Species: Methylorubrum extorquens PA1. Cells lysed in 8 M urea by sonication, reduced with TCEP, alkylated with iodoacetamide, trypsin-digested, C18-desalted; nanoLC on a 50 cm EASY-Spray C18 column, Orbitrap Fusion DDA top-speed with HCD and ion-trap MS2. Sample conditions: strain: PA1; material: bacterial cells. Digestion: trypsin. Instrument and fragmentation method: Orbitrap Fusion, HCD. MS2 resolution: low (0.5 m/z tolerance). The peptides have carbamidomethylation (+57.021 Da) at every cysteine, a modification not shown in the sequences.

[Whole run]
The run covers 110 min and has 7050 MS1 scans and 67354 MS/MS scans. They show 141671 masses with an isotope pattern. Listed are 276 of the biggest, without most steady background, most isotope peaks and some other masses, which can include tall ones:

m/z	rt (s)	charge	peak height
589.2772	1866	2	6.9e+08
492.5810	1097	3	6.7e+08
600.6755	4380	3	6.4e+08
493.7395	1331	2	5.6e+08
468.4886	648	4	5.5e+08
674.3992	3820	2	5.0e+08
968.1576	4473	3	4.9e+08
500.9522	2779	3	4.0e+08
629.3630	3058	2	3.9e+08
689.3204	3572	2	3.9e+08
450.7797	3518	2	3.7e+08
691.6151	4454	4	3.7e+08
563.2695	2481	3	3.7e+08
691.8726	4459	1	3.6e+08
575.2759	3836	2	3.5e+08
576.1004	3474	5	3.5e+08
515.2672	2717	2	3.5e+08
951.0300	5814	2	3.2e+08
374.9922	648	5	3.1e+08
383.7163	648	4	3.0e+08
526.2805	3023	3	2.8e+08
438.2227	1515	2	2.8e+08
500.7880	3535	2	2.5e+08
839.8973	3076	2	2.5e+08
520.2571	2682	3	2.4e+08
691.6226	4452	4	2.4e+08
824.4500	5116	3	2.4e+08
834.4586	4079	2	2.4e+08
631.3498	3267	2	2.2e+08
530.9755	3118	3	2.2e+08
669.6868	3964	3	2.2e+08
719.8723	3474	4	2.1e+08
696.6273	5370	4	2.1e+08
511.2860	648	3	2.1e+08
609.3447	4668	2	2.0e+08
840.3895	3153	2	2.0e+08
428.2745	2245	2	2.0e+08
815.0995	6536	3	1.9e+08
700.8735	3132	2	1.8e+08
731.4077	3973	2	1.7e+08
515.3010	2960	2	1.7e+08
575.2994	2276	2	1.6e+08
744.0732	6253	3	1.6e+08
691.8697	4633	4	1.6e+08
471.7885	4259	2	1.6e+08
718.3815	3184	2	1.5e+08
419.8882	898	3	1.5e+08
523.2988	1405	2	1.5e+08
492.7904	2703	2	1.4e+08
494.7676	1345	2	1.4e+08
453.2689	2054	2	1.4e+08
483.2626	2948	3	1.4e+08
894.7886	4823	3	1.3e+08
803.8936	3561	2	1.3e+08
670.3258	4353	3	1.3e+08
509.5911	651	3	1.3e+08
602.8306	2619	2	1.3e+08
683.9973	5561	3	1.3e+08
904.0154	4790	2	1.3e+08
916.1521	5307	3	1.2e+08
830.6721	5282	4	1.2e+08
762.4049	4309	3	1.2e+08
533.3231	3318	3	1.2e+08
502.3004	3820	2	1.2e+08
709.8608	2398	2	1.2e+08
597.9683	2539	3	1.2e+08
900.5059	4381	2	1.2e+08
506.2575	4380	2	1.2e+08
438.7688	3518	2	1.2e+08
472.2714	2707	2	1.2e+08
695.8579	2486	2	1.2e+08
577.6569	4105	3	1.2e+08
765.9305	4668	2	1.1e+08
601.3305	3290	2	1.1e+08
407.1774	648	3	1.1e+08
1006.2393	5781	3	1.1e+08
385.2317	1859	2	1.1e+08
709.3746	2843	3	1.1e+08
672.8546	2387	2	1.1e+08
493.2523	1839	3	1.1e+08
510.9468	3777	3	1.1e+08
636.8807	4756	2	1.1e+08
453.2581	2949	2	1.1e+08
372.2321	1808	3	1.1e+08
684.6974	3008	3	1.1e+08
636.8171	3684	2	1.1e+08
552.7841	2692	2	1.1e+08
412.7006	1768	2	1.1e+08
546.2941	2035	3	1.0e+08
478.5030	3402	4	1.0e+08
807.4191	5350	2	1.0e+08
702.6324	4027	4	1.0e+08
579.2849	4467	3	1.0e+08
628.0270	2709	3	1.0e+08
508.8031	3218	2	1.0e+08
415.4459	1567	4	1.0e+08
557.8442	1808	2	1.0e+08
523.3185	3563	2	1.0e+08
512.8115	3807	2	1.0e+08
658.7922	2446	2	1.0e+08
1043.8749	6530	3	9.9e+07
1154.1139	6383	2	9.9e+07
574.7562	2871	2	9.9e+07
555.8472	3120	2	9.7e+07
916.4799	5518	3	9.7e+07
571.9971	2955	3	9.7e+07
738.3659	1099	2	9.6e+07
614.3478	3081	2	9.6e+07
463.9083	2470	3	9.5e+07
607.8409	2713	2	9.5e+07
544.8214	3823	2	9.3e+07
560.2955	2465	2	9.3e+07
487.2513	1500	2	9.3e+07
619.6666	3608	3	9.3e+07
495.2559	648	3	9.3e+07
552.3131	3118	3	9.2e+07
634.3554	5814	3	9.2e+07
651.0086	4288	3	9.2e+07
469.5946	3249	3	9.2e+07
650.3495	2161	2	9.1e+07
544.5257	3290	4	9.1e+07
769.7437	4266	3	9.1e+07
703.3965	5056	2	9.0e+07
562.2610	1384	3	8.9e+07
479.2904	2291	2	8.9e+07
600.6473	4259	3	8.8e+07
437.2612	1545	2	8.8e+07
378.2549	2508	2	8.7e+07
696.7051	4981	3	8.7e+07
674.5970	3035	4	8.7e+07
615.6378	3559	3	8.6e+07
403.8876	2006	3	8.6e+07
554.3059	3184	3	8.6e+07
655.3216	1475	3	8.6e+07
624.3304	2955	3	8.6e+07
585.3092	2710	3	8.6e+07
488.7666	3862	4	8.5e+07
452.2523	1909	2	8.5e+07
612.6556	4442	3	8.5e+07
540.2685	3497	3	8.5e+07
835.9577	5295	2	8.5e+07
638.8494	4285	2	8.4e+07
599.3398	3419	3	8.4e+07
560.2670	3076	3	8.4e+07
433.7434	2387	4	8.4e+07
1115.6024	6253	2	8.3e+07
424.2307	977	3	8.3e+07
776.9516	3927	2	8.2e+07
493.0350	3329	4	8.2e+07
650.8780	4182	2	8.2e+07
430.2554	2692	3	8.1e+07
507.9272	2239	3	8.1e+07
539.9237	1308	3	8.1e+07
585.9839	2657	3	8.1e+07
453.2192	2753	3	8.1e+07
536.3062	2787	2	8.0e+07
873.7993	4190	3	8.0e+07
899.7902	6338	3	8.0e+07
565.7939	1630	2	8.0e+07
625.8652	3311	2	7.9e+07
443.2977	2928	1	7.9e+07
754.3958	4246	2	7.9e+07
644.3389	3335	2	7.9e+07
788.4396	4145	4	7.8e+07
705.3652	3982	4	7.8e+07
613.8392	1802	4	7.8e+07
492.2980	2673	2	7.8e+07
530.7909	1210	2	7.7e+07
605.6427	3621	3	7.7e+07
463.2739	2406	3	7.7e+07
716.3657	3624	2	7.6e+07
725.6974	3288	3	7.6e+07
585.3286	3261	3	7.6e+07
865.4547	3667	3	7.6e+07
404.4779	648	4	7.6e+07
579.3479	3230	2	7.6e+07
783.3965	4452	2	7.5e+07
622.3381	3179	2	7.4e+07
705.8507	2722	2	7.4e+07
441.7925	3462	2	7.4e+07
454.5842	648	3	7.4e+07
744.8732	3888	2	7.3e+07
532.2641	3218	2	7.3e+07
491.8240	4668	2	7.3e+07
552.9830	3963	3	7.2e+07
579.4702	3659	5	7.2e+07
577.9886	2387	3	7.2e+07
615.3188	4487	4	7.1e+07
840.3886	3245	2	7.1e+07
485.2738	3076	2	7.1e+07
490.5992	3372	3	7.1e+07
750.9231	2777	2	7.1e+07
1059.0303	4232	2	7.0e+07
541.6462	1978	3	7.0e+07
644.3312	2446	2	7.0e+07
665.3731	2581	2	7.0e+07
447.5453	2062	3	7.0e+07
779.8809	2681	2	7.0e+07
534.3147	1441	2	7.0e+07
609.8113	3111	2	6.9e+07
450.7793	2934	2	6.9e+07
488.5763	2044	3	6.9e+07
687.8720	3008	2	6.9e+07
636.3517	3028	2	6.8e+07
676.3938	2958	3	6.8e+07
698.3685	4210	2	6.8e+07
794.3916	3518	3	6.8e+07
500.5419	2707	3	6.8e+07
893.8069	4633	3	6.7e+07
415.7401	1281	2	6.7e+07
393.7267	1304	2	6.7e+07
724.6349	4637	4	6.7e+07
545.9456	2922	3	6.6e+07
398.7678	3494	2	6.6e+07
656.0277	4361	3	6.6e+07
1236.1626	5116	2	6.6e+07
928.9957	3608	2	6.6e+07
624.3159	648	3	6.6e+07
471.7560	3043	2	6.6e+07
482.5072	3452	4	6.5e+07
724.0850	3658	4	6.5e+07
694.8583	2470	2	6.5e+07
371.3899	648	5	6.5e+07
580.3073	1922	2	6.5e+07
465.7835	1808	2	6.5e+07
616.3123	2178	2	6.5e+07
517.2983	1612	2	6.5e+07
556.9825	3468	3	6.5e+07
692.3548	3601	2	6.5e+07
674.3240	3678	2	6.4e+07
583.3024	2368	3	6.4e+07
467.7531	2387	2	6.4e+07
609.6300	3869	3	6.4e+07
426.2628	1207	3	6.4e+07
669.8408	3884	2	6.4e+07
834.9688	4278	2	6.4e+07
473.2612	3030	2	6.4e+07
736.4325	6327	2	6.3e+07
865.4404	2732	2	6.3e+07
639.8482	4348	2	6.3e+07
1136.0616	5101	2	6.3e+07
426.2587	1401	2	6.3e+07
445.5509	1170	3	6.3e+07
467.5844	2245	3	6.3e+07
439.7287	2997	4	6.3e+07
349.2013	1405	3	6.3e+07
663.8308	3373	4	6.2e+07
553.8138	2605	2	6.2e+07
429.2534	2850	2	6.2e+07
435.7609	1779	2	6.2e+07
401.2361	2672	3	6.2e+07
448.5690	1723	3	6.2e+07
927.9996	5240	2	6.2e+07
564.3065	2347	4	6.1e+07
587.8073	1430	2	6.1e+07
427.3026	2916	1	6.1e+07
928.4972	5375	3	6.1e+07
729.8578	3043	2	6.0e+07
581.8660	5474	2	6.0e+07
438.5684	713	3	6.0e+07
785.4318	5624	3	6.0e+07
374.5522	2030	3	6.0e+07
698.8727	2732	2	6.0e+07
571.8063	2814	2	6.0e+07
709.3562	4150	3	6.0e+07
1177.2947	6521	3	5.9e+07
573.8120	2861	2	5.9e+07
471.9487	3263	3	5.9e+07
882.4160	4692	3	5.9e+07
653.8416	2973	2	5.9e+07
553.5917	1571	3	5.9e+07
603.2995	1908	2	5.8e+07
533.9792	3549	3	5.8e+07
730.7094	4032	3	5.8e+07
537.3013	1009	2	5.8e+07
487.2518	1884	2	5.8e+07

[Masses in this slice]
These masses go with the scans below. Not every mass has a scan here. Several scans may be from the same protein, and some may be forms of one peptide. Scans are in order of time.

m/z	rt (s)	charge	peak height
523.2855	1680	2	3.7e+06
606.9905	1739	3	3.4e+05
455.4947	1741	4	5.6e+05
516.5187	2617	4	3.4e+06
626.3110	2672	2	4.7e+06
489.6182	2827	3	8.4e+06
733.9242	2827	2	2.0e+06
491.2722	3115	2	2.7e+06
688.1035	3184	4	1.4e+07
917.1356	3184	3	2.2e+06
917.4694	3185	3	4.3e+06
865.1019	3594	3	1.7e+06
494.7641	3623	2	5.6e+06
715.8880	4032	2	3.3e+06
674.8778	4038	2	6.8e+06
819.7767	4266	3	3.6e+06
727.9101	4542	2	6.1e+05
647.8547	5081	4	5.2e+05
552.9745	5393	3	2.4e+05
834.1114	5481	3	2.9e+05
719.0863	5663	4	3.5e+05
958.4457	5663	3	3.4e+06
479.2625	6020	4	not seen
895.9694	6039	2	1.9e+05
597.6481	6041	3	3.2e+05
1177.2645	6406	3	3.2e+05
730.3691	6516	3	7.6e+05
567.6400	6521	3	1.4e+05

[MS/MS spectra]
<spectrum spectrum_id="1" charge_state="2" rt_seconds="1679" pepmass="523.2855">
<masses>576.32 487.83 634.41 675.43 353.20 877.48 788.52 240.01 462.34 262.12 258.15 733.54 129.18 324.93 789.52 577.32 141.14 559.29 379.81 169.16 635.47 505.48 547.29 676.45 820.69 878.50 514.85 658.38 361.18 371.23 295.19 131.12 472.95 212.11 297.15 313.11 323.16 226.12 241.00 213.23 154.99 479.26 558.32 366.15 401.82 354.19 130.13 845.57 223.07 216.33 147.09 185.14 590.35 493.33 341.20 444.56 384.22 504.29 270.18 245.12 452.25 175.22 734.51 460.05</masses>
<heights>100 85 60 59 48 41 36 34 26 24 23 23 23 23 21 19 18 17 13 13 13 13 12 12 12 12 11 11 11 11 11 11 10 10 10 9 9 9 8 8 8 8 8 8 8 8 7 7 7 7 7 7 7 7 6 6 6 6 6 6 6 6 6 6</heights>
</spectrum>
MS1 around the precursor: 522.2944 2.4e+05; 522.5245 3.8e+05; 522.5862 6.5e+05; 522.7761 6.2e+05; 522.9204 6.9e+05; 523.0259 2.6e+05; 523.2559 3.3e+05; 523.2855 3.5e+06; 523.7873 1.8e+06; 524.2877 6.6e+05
Explained peaks: {"175.22": "y1", "262.12": "y2", "361.18": "y3", "462.34": "y4", "576.32": "y5", "675.43": "y6", "788.52": "y7", "258.15": "b2", "371.23": "b3", "245.12": "y2-17", "558.32": "y5-18", "559.29": "y5-17", "658.38": "y6-17", "353.20": "b3-18", "452.25": "b4-18", "577.32": "y5 13C", "676.45": "y6 13C", "789.52": "y7 13C"}
Candidate: EQLVNTVSR
Assignment confidence: almost certain

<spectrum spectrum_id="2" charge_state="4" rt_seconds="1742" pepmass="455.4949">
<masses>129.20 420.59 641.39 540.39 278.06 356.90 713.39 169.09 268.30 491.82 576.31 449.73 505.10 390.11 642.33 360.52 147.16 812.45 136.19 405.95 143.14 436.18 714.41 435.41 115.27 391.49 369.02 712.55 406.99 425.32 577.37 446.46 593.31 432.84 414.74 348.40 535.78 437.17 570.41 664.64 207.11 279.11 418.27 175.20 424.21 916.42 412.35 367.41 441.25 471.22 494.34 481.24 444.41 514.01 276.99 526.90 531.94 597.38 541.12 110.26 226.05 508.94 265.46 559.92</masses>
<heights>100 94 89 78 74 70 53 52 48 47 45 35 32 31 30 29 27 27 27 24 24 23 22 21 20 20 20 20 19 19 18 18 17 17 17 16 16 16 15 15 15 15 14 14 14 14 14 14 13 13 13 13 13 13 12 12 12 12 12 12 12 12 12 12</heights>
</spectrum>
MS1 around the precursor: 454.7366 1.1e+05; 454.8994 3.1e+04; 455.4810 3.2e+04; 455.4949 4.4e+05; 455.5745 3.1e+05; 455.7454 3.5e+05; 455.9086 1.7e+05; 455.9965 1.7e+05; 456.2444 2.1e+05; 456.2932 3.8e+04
Explained peaks: {"175.20": "y1", "390.11": "y4", "576.31": "y6", "713.39": "y7", "812.45": "y8", "491.82": "y10(2+)", "540.39": "y11(2+)", "143.14": "b2", "641.39": "b6", "577.37": "y6 13C", "642.33": "b6 13C", "714.41": "y7 13C"}
Candidate: AAVRDQVPAVVHADGTGR
Assignment confidence: almost certain

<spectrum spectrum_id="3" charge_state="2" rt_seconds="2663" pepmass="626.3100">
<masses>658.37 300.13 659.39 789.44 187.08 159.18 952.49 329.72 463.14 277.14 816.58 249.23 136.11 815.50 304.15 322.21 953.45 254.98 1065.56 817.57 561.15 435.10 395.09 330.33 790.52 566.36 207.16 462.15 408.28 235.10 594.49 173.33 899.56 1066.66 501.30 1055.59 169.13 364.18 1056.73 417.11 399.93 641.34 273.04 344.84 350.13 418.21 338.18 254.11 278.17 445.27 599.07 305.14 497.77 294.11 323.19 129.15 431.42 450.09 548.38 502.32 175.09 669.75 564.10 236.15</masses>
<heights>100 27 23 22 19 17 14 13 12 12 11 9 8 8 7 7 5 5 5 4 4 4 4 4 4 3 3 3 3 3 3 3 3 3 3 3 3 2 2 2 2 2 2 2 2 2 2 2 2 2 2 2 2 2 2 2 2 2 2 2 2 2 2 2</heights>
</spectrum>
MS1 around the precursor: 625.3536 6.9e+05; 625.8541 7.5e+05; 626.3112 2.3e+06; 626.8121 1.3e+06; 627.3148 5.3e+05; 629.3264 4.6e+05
Explained peaks: {"175.09": "y1", "417.11": "y3", "561.15": "y5", "658.37": "y6", "329.72": "y6(2+)", "789.44": "y7", "952.49": "y8", "1065.56": "y9", "187.08": "b2", "300.13": "b3", "463.14": "b4", "594.49": "b5", "641.34": "y6-17", "169.13": "b2-18", "445.27": "b4-18", "159.18": "a2", "136.11": "imm. Y", "659.39": "y6 13C", "790.52": "y7 13C", "953.45": "y8 13C", "1066.66": "y9 13C"}
Candidate: SVLYMPGSNQR
Assignment confidence: almost certain

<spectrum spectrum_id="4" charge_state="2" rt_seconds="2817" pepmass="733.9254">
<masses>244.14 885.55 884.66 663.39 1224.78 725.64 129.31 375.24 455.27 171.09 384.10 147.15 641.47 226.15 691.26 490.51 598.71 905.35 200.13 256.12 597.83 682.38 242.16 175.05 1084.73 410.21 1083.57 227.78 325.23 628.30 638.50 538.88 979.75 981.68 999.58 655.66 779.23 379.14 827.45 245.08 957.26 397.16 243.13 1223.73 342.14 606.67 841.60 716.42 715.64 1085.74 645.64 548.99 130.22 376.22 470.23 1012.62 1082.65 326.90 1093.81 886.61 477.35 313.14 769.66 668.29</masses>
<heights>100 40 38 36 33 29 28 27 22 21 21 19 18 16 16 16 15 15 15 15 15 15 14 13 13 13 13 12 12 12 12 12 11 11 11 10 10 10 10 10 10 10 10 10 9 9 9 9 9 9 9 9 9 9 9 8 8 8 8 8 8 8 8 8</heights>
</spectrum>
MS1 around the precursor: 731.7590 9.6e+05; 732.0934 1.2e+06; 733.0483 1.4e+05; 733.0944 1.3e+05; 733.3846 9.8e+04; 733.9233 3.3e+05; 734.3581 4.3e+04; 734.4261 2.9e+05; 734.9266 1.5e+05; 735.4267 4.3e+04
Explained peaks: {"147.15": "y1", "244.14": "y2", "375.24": "y3", "884.66": "y8", "1012.62": "y9", "1083.57": "y10", "256.12": "b3", "384.10": "b4", "455.27": "b5", "1223.73": "b12", "226.15": "y2-18", "470.23": "y4-18", "376.22": "y3 13C"}
Candidate: AAIQAKPDAILMPK
Assignment confidence: almost certain

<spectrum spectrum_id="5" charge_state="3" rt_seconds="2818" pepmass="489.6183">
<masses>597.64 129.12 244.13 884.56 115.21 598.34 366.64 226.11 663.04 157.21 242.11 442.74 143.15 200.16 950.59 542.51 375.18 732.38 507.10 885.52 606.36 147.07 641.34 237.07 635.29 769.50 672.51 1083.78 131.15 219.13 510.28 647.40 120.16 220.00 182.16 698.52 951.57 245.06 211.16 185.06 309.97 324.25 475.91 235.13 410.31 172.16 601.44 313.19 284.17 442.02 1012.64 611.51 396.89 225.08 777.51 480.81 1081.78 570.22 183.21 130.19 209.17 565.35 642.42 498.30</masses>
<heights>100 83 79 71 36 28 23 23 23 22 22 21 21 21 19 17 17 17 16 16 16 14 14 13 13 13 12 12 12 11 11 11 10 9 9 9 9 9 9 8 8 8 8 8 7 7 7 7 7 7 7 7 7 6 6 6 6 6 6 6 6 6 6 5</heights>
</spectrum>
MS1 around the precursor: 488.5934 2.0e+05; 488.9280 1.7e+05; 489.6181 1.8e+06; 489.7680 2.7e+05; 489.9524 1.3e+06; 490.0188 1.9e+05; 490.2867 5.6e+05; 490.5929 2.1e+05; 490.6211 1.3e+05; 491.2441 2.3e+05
Same neutral mass as scan 4, at another charge and at about the same time. Shared peaks include that scan's y1, y2, y3, y8 and y9.
Explained peaks: {"147.07": "y1", "244.13": "y2", "375.18": "y3", "601.44": "y5", "672.51": "y6", "884.56": "y8", "442.74": "y8(2+)", "1012.64": "y9", "507.10": "y9(2+)", "542.51": "y10(2+)", "606.36": "y11(2+)", "663.04": "y12(2+)", "698.52": "y13(2+)", "143.15": "b2", "129.12": "y1-18", "226.11": "y2-18", "565.35": "b6-18", "115.21": "a2", "885.52": "y8 13C"}
Candidate: AAIQAKPDAILMPK
Assignment confidence: almost certain

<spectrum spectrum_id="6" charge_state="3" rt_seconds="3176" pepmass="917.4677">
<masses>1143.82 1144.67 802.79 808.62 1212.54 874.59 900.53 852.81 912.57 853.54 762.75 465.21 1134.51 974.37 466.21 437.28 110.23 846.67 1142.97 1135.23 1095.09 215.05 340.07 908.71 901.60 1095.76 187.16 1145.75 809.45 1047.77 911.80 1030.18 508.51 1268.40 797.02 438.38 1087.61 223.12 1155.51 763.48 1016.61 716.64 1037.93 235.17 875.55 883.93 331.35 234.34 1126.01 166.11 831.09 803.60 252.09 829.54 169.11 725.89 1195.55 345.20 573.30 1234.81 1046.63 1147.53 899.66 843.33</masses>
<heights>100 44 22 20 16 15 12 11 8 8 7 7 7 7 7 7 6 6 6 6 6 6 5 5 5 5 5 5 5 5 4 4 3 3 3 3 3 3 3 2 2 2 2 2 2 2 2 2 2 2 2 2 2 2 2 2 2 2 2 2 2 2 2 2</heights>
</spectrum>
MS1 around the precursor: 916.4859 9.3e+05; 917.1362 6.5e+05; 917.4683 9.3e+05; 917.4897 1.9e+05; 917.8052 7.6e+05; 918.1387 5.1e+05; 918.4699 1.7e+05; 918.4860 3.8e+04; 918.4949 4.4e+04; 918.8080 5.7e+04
Explained peaks: {"331.35": "y2", "166.11": "y2(2+)", "852.81": "y15(2+)", "1095.09": "y19(2+)", "1143.82": "y20(2+)", "1212.54": "y21(2+)", "808.62": "y21(3+)", "215.05": "b2", "465.21": "b4", "187.16": "a2", "802.79": "y21-17(3+) or y21-18(3+)", "900.53": "b8-18 or y7-18"}
Candidate: TLIHPN(+0.98)QLEPANTSFAPTEEEVRR
Assignment confidence: less likely
Also possible: TLIHPNQ(+0.98)LEPANTSFAPTEEEVRR, less likely; TLIHPNQLEPANTSFAPTEEEVRR picked at isotope +1, less likely

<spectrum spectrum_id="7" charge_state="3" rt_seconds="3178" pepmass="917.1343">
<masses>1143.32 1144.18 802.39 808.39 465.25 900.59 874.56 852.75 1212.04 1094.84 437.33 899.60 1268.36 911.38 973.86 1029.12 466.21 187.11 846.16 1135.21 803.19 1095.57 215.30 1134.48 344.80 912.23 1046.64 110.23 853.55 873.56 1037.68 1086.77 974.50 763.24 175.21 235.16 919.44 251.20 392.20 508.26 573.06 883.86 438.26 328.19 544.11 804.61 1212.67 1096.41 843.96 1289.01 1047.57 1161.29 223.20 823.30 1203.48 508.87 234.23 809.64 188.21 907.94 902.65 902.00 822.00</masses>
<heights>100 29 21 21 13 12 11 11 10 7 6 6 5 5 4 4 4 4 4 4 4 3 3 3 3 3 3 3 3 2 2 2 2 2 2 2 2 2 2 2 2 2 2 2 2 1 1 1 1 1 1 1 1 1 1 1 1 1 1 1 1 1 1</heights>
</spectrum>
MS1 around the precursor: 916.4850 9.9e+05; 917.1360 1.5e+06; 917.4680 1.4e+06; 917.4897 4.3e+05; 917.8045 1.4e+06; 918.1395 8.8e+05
Explained peaks: {"344.80": "y5(2+)", "852.75": "y15(2+)", "1037.68": "y18(2+)", "1094.84": "y19(2+)", "1143.32": "y20(2+)", "1212.04": "y21(2+)", "808.39": "y21(3+)", "1268.36": "y22(2+)", "215.30": "b2", "465.25": "b4", "1046.64": "b9", "899.60": "b8-18", "187.11": "a2", "437.33": "a4", "802.39": "y21-18(3+) or y21-17(3+)", "900.59": "b8-17 or y7-18", "911.38": "p-18(3+)", "110.23": "imm. H", "466.21": "b4 13C", "1047.57": "b9 13C"}
Candidate: TLIHPNQLEPANTSFAPTEEEVRR
Assignment confidence: almost certain

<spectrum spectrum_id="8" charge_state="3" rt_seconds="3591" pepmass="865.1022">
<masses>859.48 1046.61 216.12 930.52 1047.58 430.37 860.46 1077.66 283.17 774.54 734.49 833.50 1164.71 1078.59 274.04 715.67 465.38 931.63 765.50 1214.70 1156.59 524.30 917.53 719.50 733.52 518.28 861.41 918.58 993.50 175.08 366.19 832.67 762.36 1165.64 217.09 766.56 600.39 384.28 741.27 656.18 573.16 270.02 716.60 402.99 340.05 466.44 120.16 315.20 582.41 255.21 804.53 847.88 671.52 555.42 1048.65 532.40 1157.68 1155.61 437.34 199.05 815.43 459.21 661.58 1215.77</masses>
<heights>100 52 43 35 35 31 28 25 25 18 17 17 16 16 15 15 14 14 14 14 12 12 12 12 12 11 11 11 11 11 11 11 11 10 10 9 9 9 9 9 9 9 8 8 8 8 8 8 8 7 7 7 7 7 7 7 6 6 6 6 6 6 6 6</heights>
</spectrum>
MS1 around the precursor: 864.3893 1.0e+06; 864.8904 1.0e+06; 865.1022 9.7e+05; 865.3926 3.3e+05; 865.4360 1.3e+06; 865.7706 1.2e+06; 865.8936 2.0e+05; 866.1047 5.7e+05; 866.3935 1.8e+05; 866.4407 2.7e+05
Relative to scan 7, the neutral mass is about 156.10 Da lighter. Shared peaks include that scan's b4 and b9. Shifted by that mass, divided by the ion's charge: that scan's y15(2+) to 774.54 (y14(2+) here).
Explained peaks: {"175.08": "y1", "532.40": "y4", "762.36": "y6", "859.48": "y7", "430.37": "y7(2+)", "930.52": "y8", "1077.66": "y9", "1164.71": "y10", "774.54": "y14(2+)", "465.38": "b4", "804.53": "b7", "402.99": "b7(2+)", "917.53": "b8", "459.21": "b8(2+)", "1046.61": "b9", "1214.70": "b11", "715.67": "b13(2+)", "832.67": "b15(2+)", "765.50": "y14-18(2+)", "437.34": "a4", "120.16": "imm. F", "860.46": "y7 13C", "931.63": "y8 13C", "1047.58": "b9 13C", "1078.59": "y9 13C", "1165.64": "y10 13C", "1215.77": "b11 13C"}
Candidate: TLIHPNQLEPANTSFAPTEEEVR
Assignment confidence: almost certain

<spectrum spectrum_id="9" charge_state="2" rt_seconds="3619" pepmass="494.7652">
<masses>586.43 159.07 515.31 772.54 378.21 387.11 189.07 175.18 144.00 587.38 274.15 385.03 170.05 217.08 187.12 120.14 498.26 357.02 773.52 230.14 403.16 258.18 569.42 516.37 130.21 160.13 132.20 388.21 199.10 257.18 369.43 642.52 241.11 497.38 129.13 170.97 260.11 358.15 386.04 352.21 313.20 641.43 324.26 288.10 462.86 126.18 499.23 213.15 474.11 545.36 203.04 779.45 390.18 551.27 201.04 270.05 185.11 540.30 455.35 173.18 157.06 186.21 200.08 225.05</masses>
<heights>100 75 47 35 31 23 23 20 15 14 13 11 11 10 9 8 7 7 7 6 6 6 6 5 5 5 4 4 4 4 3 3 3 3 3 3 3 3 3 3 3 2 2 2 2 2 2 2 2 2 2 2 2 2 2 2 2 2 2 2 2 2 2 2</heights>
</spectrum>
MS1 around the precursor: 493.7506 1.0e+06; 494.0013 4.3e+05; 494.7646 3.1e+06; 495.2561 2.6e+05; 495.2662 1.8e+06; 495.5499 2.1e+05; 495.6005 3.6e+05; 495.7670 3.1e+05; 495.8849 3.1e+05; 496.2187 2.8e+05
Explained peaks: {"175.18": "y1", "274.15": "y2", "515.31": "y4", "258.18": "y4(2+)", "586.43": "y5", "772.54": "y6", "217.08": "b2", "403.16": "b3", "474.11": "b4", "157.06": "y1-18", "257.18": "y2-17", "498.26": "y4-17", "569.42": "y5-17", "199.10": "b2-18", "385.03": "b3-18", "189.07": "a2", "387.11": "y3 or y6(2+)", "159.07": "imm. W", "386.04": "b3-18 13C", "499.23": "y4-17 13C", "516.37": "y4 13C", "587.38": "y5 13C", "773.52": "y6 13C"}
Candidate: DTWAQLVR
Assignment confidence: almost certain

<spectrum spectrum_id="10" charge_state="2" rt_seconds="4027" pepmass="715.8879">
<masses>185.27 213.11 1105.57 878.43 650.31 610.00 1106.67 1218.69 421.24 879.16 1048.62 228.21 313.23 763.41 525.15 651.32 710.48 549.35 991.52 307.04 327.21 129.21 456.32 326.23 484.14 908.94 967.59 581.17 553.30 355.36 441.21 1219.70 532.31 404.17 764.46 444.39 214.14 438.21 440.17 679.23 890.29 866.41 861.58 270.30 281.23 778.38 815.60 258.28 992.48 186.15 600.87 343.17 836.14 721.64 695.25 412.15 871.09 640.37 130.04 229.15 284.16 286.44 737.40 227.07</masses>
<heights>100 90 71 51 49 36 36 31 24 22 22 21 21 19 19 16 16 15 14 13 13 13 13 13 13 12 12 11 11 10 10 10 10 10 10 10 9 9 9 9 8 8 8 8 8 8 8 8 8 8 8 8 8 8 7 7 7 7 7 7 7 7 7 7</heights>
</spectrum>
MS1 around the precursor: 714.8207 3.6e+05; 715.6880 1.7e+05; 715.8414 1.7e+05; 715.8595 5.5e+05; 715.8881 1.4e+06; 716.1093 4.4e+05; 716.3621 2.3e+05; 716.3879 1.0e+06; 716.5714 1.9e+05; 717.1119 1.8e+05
Explained peaks: {"307.04": "y2", "421.24": "y3", "549.35": "y4", "650.31": "y5", "763.41": "y6", "878.43": "y7", "991.52": "y8", "1048.62": "y9", "1105.57": "y10", "1218.69": "y11", "610.00": "y11(2+)", "213.11": "b2", "326.23": "b3", "129.21": "y1-18", "404.17": "y3-17", "532.31": "y4-17", "600.87": "y11-18(2+)", "185.27": "a2", "355.36": "a4", "640.37": "a7", "553.30": "y10(2+) or b6", "651.32": "y5 13C", "764.46": "y6 13C", "992.48": "y8 13C", "1106.67": "y10 13C", "1219.70": "y11 13C"}
Candidate: LVIGGLDITQNCK
Assignment confidence: almost certain

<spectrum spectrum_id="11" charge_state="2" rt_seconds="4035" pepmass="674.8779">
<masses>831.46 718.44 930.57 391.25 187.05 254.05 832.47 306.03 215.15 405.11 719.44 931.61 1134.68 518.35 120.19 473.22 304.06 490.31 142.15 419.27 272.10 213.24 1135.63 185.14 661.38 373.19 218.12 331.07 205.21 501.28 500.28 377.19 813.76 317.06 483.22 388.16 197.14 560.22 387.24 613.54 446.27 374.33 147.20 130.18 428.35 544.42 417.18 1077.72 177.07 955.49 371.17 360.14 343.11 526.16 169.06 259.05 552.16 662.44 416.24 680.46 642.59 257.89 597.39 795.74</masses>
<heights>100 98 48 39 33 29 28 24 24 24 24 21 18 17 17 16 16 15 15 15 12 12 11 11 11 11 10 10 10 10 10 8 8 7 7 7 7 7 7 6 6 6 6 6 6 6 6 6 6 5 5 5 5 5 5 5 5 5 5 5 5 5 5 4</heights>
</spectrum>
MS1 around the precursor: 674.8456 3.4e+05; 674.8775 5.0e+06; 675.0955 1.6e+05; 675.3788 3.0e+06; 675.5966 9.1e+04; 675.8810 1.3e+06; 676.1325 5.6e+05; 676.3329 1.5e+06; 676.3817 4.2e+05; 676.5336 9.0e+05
Explained peaks: {"147.20": "y1", "218.12": "y2", "446.27": "y4", "560.22": "y5", "661.38": "y6", "718.44": "y7", "831.46": "y8", "416.24": "y8(2+)", "930.57": "y9", "1077.72": "y10", "1134.68": "y11", "215.15": "b2", "272.10": "b3", "419.27": "b4", "518.35": "b5", "130.18": "y1-17", "428.35": "y4-18", "197.14": "b2-18", "254.05": "b3-18", "500.28": "b5-18", "501.28": "b5-17", "613.54": "b6-18", "187.05": "a2", "391.25": "a4", "490.31": "a5", "120.19": "imm. F", "662.44": "y6 13C", "719.44": "y7 13C", "832.47": "y8 13C", "931.61": "y9 13C", "1135.63": "y11 13C"}
Candidate: LTGFVLGTNDLAK
Assignment confidence: almost certain

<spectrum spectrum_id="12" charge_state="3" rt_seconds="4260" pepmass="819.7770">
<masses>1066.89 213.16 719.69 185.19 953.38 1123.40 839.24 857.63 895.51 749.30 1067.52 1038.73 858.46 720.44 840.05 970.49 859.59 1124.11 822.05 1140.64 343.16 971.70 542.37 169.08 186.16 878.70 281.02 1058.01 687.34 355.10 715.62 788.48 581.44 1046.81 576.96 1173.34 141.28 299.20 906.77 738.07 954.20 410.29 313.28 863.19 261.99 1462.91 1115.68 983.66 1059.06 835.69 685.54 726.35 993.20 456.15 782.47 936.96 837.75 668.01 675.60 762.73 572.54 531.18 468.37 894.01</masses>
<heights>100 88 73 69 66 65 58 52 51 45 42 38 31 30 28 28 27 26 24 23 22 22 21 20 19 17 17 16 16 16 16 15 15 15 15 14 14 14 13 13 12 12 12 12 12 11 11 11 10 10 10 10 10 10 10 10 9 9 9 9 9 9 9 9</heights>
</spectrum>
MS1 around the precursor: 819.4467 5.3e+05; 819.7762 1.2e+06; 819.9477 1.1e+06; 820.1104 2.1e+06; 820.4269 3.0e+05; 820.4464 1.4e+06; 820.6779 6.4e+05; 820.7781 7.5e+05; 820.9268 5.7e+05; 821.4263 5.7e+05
Explained peaks: {"261.99": "y2", "675.60": "y6", "839.24": "y14(2+)", "895.51": "y15(2+)", "953.38": "y16(2+)", "1066.89": "y19(2+)", "1123.40": "y20(2+)", "749.30": "y20(3+)", "782.47": "y21(3+)", "213.16": "b2", "835.69": "b15(2+)", "343.16": "y3-18", "185.19": "a2", "788.48": "y7 or y13(2+)"}
Candidate: LVIGGLDITQNCKEQLVNTVSR
Assignment confidence: highly likely

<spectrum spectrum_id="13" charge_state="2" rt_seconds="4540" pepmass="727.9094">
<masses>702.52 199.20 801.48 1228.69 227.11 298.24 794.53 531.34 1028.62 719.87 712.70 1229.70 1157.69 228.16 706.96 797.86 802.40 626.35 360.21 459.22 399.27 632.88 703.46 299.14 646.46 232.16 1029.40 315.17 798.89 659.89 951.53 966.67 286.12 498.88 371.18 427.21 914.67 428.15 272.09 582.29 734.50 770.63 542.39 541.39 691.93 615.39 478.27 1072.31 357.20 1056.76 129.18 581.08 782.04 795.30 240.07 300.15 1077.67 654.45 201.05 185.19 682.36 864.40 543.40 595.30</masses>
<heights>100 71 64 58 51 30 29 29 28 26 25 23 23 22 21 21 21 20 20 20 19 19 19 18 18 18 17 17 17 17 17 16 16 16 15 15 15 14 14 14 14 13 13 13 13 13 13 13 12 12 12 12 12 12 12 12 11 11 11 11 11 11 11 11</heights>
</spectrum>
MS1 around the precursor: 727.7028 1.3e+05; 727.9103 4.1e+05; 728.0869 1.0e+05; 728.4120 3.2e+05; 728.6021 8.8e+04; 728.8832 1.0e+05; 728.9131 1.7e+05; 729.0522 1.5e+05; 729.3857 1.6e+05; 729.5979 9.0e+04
Explained peaks: {"232.16": "y2", "360.21": "y3", "459.22": "y4", "702.52": "y6", "801.48": "y7", "914.67": "y8", "1028.62": "y10", "1157.69": "y11", "1228.69": "y12", "227.11": "b2", "298.24": "b3", "427.21": "b4", "541.39": "b6", "654.45": "b7", "1077.67": "b11-18", "199.20": "a2", "399.27": "a4", "703.46": "y6 13C", "802.40": "y7 13C", "1229.70": "y12 13C"}
Candidate: ILAEGGLVGWVQGR
Assignment confidence: almost certain

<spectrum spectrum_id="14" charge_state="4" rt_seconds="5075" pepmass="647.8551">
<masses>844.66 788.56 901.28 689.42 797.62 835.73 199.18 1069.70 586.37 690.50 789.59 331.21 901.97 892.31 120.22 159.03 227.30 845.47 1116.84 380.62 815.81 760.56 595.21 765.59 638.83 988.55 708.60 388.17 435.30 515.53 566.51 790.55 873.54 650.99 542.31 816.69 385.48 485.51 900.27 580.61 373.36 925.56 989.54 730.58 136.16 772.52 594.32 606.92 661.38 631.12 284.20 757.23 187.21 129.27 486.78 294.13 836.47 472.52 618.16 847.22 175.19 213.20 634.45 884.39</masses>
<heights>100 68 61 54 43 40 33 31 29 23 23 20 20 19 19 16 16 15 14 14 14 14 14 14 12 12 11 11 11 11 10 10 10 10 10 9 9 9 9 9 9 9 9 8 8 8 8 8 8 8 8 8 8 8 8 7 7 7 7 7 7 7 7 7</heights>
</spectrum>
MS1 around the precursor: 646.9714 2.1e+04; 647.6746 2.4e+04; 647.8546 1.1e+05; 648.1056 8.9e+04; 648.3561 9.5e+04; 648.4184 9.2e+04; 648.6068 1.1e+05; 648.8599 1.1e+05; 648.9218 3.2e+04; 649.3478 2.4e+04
Compared with scan 9, this peptide measures about 1599.88 Da heavier. Recurring here: scan 9's y1, y4, y5 and y6.
Explained peaks: {"175.19": "y1", "515.53": "y4", "586.37": "y5", "772.52": "y6", "873.54": "y7", "988.55": "y8", "1116.84": "y9", "650.99": "y11(2+)", "708.60": "y12(2+)", "765.59": "y13(2+)", "815.81": "y14(2+)", "844.66": "y15(2+)", "901.28": "y16(2+)", "634.45": "y17(3+)", "136.16": "b2(2+)", "485.51": "b4", "542.31": "b5", "689.42": "b6", "788.56": "b7", "835.73": "y15-18(2+)", "900.27": "b17-18(2+)", "661.38": "a6", "760.56": "a7", "120.22": "imm. F", "159.03": "imm. W", "690.50": "b6 13C", "789.59": "b7 13C", "989.54": "y8 13C"}
Candidate: NRLTGFVLGTNDLAKDTWAQLVR
Assignment confidence: almost certain

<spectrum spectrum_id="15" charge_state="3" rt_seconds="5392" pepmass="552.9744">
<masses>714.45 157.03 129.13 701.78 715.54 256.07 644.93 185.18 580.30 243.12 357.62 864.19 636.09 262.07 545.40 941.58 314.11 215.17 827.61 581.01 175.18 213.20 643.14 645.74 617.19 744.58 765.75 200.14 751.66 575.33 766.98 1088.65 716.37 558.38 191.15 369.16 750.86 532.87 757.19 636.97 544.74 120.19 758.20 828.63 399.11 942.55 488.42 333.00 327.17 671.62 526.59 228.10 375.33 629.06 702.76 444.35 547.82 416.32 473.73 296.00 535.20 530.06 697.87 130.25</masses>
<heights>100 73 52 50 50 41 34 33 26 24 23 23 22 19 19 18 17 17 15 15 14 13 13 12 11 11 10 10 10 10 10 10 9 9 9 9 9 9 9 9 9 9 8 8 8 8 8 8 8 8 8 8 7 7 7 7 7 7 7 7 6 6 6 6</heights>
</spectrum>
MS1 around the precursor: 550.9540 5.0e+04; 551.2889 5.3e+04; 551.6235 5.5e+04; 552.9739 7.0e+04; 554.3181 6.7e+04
Explained peaks: {"175.18": "y1", "488.42": "y4", "617.19": "y5", "714.45": "y6", "827.61": "y7", "941.58": "y8", "1088.65": "y9", "544.74": "y9(2+)", "580.30": "y10(2+)", "644.93": "y11(2+)", "701.78": "y12(2+)", "750.86": "y13(2+)", "157.03": "b1", "256.07": "b2", "369.16": "b3", "185.18": "b3(2+)", "636.09": "y11-18(2+)", "129.13": "a1", "228.10": "a2", "120.19": "imm. F", "715.54": "y6 13C", "828.63": "y7 13C", "942.55": "y8 13C"}
Candidate: (+43.01)-LVIEAFNLPENAKR
Assignment confidence: highly likely

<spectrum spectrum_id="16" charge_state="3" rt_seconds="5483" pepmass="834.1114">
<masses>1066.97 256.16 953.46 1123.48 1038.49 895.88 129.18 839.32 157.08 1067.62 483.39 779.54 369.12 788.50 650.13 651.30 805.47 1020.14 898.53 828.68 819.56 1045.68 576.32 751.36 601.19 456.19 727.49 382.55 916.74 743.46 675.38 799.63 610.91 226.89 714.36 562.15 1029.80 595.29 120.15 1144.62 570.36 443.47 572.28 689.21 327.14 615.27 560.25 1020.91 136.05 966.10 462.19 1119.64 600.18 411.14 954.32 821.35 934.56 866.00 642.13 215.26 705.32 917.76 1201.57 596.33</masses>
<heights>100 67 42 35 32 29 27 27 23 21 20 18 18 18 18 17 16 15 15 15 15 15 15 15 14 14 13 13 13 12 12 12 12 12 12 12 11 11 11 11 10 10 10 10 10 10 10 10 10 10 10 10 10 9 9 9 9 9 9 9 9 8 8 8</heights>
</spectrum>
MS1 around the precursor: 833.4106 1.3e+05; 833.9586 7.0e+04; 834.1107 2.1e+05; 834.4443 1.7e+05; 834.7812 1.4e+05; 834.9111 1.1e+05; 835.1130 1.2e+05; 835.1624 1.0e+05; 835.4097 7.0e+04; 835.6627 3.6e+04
Compared with scan 12, the neutral mass is about 43.00 Da heavier. Shared peaks include that scan's y6, y16(2+), y19(2+) and y20(2+). Moved by the same mass: that scan's b2 to 256.16.
Explained peaks: {"462.19": "y4", "576.32": "y5", "675.38": "y6", "788.50": "y7", "1045.68": "y9", "953.46": "y16(2+)", "1038.49": "y18(2+)", "1066.97": "y19(2+)", "1123.48": "y20(2+)", "157.08": "b1", "256.16": "b2", "1020.14": "b18(2+)", "898.53": "y8-18", "483.39": "b5 or y12(3+)"}
Candidate: (+43.01)-LVIGGLDITQNCKEQLVNTVSR
Assignment confidence: highly likely

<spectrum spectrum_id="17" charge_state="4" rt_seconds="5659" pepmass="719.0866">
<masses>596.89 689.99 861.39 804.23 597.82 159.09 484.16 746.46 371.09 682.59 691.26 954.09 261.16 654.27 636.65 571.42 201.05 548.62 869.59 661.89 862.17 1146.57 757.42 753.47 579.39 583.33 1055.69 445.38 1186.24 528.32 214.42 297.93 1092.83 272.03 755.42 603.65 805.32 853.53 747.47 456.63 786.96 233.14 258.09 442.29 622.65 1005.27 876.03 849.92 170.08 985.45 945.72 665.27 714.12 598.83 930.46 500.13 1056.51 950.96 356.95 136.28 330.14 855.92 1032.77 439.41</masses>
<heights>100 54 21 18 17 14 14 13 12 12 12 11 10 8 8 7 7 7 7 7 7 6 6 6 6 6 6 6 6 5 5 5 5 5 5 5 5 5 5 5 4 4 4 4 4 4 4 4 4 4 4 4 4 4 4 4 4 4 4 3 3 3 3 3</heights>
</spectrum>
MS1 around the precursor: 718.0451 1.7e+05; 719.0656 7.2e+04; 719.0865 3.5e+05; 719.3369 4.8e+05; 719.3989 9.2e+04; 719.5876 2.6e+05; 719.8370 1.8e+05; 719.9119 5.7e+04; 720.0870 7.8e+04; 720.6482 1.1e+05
Explained peaks: {"596.89": "y9(2+)", "654.27": "y10(2+)", "689.99": "y11(2+)", "746.46": "y12(2+)", "804.23": "y13(2+)", "954.09": "y15(2+)", "201.05": "b2", "258.09": "b3", "371.09": "b4", "484.16": "b5", "583.33": "b6", "159.09": "imm. W"}
Candidate: AEGLIVLDGVWNDIADPEGCREECR
Assignment confidence: almost certain

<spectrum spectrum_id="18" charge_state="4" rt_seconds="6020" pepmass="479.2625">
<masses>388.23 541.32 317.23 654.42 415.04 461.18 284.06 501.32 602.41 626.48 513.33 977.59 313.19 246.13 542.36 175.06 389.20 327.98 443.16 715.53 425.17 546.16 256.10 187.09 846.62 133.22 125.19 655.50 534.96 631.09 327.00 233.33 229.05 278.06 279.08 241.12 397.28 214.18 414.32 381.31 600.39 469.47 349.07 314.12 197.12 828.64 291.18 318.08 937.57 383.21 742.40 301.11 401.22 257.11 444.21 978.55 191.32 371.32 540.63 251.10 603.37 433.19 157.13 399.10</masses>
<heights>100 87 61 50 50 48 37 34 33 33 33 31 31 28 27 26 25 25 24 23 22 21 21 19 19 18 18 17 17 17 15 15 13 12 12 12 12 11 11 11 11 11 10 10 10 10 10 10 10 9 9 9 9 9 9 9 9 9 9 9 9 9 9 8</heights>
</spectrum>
Explained peaks: {"175.06": "y1", "246.13": "y2", "317.23": "y3", "388.23": "y4", "501.32": "y5", "602.41": "y6", "715.53": "y7", "846.62": "y8", "977.59": "y9", "631.09": "y11(2+)", "214.18": "b2", "313.19": "b3", "541.32": "b5", "654.42": "b6", "327.98": "b6(2+)", "937.57": "b8", "469.47": "b8(2+)", "534.96": "b9(2+)", "600.39": "b10(2+)", "197.12": "b2-17", "513.33": "a5", "157.13": "y1-18 or b3(2+)", "389.20": "y4 13C", "542.36": "b5 13C", "603.37": "y6 13C", "655.50": "b6 13C", "978.55": "y9 13C"}
Candidate: GRVPMLPWMMLTLAAAR
Assignment confidence: almost certain

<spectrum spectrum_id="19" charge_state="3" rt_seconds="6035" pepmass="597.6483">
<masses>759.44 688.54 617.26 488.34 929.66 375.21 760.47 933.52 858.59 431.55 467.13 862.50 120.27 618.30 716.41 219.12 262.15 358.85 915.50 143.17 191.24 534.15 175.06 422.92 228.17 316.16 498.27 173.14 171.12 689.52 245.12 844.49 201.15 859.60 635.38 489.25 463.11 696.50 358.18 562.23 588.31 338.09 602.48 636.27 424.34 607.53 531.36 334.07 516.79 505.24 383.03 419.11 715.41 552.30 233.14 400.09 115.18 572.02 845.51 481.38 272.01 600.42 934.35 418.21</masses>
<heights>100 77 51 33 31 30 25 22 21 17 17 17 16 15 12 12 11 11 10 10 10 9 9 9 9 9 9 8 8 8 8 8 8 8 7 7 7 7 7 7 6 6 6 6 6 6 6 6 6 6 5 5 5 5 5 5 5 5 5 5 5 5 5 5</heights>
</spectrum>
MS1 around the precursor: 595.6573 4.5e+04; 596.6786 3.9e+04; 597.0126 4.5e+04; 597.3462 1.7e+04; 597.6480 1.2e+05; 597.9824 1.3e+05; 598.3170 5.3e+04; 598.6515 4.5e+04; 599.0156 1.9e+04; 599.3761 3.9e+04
Explained peaks: {"175.06": "y1", "262.15": "y2", "375.21": "y3", "488.34": "y4", "617.26": "y5", "688.54": "y6", "759.44": "y7", "858.59": "y8", "929.66": "y9", "219.12": "b2", "334.07": "b3", "463.11": "b4", "534.15": "b5", "635.38": "b6", "862.50": "b8", "431.55": "b8(2+)", "933.52": "b9", "467.13": "b9(2+)", "516.79": "b10(2+)", "552.30": "b11(2+)", "358.18": "y3-17", "600.42": "y5-17", "201.15": "b2-18", "316.16": "b3-18", "716.41": "b7-18", "422.92": "b8-18(2+)", "915.50": "b9-18", "191.24": "a2", "245.12": "y2-17 or y4(2+)", "489.25": "y4 13C", "618.30": "y5 13C", "689.52": "y6 13C", "760.47": "y7 13C", "859.60": "y8 13C", "934.35": "b9 13C"}
Candidate: FADEATVQAVAAEILSR
Assignment confidence: almost certain

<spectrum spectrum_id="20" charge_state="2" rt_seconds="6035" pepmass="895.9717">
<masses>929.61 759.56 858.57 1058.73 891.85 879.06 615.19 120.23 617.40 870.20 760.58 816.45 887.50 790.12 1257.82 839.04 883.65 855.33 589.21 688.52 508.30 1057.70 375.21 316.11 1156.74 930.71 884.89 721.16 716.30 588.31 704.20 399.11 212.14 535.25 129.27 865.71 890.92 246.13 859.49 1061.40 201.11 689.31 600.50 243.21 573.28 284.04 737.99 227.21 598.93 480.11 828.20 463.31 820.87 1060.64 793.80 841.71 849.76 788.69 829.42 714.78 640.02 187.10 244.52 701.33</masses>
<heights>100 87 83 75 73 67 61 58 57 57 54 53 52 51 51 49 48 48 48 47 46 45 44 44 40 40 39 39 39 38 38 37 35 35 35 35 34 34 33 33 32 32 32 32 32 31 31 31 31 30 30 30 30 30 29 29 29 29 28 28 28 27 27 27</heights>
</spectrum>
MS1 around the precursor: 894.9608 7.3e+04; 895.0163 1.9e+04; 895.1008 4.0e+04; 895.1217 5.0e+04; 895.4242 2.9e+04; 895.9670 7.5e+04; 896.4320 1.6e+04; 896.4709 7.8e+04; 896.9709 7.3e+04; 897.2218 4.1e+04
The same neutral mass as scan 19, in a different charge state and at about the same time. Shared peaks include that scan's b4, y3, y5, y6, y7, y8 and y9.
Explained peaks: {"375.21": "y3", "617.40": "y5", "688.52": "y6", "759.56": "y7", "858.57": "y8", "929.61": "y9", "1057.70": "y10", "1156.74": "y11", "1257.82": "y12", "463.31": "b4", "760.58": "y7 13C", "859.49": "y8 13C", "930.71": "y9 13C"}
Candidate: FADEATVQAVAAEILSR
Assignment confidence: almost certain

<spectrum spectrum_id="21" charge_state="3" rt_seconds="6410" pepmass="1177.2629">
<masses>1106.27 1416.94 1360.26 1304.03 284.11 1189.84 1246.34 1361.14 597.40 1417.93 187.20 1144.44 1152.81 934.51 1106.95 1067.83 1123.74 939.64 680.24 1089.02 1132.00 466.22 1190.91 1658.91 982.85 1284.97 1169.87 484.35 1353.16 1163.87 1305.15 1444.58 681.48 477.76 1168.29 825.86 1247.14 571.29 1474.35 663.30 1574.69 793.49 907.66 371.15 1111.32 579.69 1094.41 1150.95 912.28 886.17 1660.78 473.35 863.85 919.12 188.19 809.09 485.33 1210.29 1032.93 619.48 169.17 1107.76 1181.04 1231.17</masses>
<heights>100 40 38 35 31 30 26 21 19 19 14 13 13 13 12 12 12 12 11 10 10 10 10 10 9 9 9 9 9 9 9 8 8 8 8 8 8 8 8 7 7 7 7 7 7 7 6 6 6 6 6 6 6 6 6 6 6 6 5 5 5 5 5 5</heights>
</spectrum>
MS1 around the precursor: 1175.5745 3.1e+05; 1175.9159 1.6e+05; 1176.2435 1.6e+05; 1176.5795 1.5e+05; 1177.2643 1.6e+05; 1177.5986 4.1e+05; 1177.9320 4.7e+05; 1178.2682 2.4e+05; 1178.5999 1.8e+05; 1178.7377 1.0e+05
Explained peaks: {"809.09": "y14(2+)", "1067.83": "y19(2+)", "1189.84": "y21(2+)", "1246.34": "y22(2+)", "1304.03": "y23(2+)", "1360.26": "y24(2+)", "1416.94": "y25(2+)", "1106.27": "y30(3+)", "1152.81": "b11", "1150.95": "b21(2+)", "371.15": "y4-17", "187.20": "a2", "284.11": "a3", "680.24": "b7-18 or y12(2+)", "982.85": "y17(2+) or y26(3+)"}
Candidate: TLPADSLILDLEDAVSMEEKELARDQVCAAVK
Assignment confidence: highly likely

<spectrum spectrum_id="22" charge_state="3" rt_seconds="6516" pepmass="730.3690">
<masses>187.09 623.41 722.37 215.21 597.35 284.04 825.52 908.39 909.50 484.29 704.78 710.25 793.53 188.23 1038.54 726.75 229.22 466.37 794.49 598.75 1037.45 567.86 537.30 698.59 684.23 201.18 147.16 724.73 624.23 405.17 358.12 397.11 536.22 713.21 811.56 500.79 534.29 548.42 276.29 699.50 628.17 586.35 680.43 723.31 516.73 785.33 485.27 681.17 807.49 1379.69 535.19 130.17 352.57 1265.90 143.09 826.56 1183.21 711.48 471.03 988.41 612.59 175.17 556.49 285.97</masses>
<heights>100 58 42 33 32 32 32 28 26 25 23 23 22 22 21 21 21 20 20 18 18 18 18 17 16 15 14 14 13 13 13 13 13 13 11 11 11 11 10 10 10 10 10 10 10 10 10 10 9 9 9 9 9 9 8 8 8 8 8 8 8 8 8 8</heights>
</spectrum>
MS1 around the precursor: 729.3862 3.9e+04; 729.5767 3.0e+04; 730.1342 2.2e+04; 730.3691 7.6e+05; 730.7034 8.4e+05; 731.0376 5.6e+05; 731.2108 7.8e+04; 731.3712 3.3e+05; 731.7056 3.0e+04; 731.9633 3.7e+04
Explained peaks: {"147.16": "y1", "276.29": "y2", "405.17": "y3", "536.22": "y4", "623.41": "y5", "722.37": "y6", "908.39": "y8", "1037.45": "y9", "988.41": "y18(2+)", "215.21": "b2", "811.56": "b8", "130.17": "y1-17", "680.43": "b7-18", "187.09": "a2", "284.04": "a3", "793.53": "y7 or b8-18", "724.73": "p-18(3+)", "624.23": "y5 13C", "723.31": "y6 13C"}
Candidate: TLPADSLILDLEDAVSMEEK
Assignment confidence: almost certain

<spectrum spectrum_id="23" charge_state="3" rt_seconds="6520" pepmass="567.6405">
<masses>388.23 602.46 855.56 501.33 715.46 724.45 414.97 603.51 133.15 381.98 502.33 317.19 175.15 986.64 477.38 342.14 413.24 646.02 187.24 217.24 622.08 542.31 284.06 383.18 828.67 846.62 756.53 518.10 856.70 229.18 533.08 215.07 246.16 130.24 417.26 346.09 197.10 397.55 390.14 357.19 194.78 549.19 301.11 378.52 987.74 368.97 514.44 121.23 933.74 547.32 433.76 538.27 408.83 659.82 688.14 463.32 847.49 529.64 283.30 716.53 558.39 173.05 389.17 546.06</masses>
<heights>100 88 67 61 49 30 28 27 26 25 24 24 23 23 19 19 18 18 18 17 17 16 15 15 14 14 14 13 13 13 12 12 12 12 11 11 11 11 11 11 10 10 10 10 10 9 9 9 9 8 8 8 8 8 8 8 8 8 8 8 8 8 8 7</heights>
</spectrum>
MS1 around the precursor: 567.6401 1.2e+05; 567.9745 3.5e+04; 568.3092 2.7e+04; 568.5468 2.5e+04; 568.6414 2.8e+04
Relative to scan 18, the neutral mass is about 213.12 Da lighter. Shared peaks include scan 18's y1, y2, y3, y4, y5, y6, y7 and y8. Moved by the same mass: scan 18's b8 to 724.45 (b6 here).
Explained peaks: {"175.15": "y1", "246.16": "y2", "317.19": "y3", "388.23": "y4", "194.78": "y4(2+)", "501.33": "y5", "602.46": "y6", "715.46": "y7", "846.62": "y8", "197.10": "b2", "538.27": "b5", "724.45": "b6", "855.56": "b7", "229.18": "y2-17", "413.24": "a4", "389.17": "y4 13C", "502.33": "y5 13C", "603.51": "y6 13C", "716.53": "y7 13C", "847.49": "y8 13C", "856.70": "b7 13C"}
Candidate: VPMLPWMMLTLAAAR
Assignment confidence: almost certain

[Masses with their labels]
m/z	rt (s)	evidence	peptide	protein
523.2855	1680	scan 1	EQLVNTVSR	Uncharacterized protein (A0A1S1NXN7)
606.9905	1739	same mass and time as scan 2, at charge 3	AAVRDQVPAVVHADGTGR	a variant or close relative of Carbamoyltransferase (A0AAX3WCX8)
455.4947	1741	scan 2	AAVRDQVPAVVHADGTGR	a variant or close relative of Carbamoyltransferase (A0AAX3WCX8)
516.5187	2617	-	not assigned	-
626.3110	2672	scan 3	SVLYMPGSNQR	CoA ester lyase (A0A1S1P2F1)
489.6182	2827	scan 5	AAIQAKPDAILMPK	CoA ester lyase (A0A1S1P2F1)
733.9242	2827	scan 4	AAIQAKPDAILMPK	CoA ester lyase (A0A1S1P2F1)
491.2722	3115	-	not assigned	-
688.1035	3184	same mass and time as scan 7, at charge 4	TLIHPNQLEPANTSFAPTEEEVRR	CoA ester lyase (A0A1S1P2F1)
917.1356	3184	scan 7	TLIHPNQLEPANTSFAPTEEEVRR	CoA ester lyase (A0A1S1P2F1)
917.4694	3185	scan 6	TLIHPN(+0.98)QLEPANTSFAPTEEEVRR (only a guess)	CoA ester lyase (A0A1S1P2F1), if the peptide is right
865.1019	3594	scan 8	TLIHPNQLEPANTSFAPTEEEVR	CoA ester lyase (A0A1S1P2F1)
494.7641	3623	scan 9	DTWAQLVR	CoA ester lyase (A0A1S1P2F1)
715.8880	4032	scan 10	LVIGGLDITQNCK	Uncharacterized protein (A0A1S1NXN7)
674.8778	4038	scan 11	LTGFVLGTNDLAK	CoA ester lyase (A0A1S1P2F1)
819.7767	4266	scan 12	LVIGGLDITQNCKEQLVNTVSR	Uncharacterized protein (A0A1S1NXN7)
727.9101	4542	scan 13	ILAEGGLVGWVQGR	Carbamoyltransferase (A0AAX3WCX8)
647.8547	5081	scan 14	NRLTGFVLGTNDLAKDTWAQLVR	CoA ester lyase (A0A1S1P2F1)
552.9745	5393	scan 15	(+43.01)-LVIEAFNLPENAKR	CoA ester lyase (A0A1S1P2F1)
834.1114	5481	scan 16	(+43.01)-LVIGGLDITQNCKEQLVNTVSR	Uncharacterized protein (A0A1S1NXN7)
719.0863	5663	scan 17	AEGLIVLDGVWNDIADPEGCREECR	CoA ester lyase (A0A1S1P2F1)
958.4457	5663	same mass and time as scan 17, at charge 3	AEGLIVLDGVWNDIADPEGCREECR	CoA ester lyase (A0A1S1P2F1)
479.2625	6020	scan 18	GRVPMLPWMMLTLAAAR	CoA ester lyase (A0A1S1P2F1)
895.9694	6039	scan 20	FADEATVQAVAAEILSR	Carbamoyltransferase (A0AAX3WCX8)
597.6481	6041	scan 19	FADEATVQAVAAEILSR	Carbamoyltransferase (A0AAX3WCX8)
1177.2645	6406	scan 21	TLPADSLILDLEDAVSMEEKELARDQVCAAVK	CoA ester lyase (A0A1S1P2F1)
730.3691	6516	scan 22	TLPADSLILDLEDAVSMEEK	CoA ester lyase (A0A1S1P2F1)
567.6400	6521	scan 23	VPMLPWMMLTLAAAR	CoA ester lyase (A0A1S1P2F1)

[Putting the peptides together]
- Scans 1, 10, 12 and 16: 3 peptides of Uncharacterized protein (BK022_18665, A0A1S1NXN7, Methylorubrum extorquens). These scans cover residues 38-59 of its 175 residues.
- Scans 2, 13, 19 and 20: 3 peptides of Carbamoyltransferase (KEC54_18150, A0AAX3WCX8, Methylorubrum extorquens) or of its close relatives.
- Scans 3, 4, 5, 7, 8, 9, 11, 14, 15, 17, 18, 21, 22 and 23: 13 peptides of CoA ester lyase (BK022_19255, A0A1S1P2F1, Methylorubrum extorquens). These scans cover residues 9-19, 26-57, 84-97, 147-211, 222-245 and 248-261 of its 296 residues. Scan 6 may belong here too.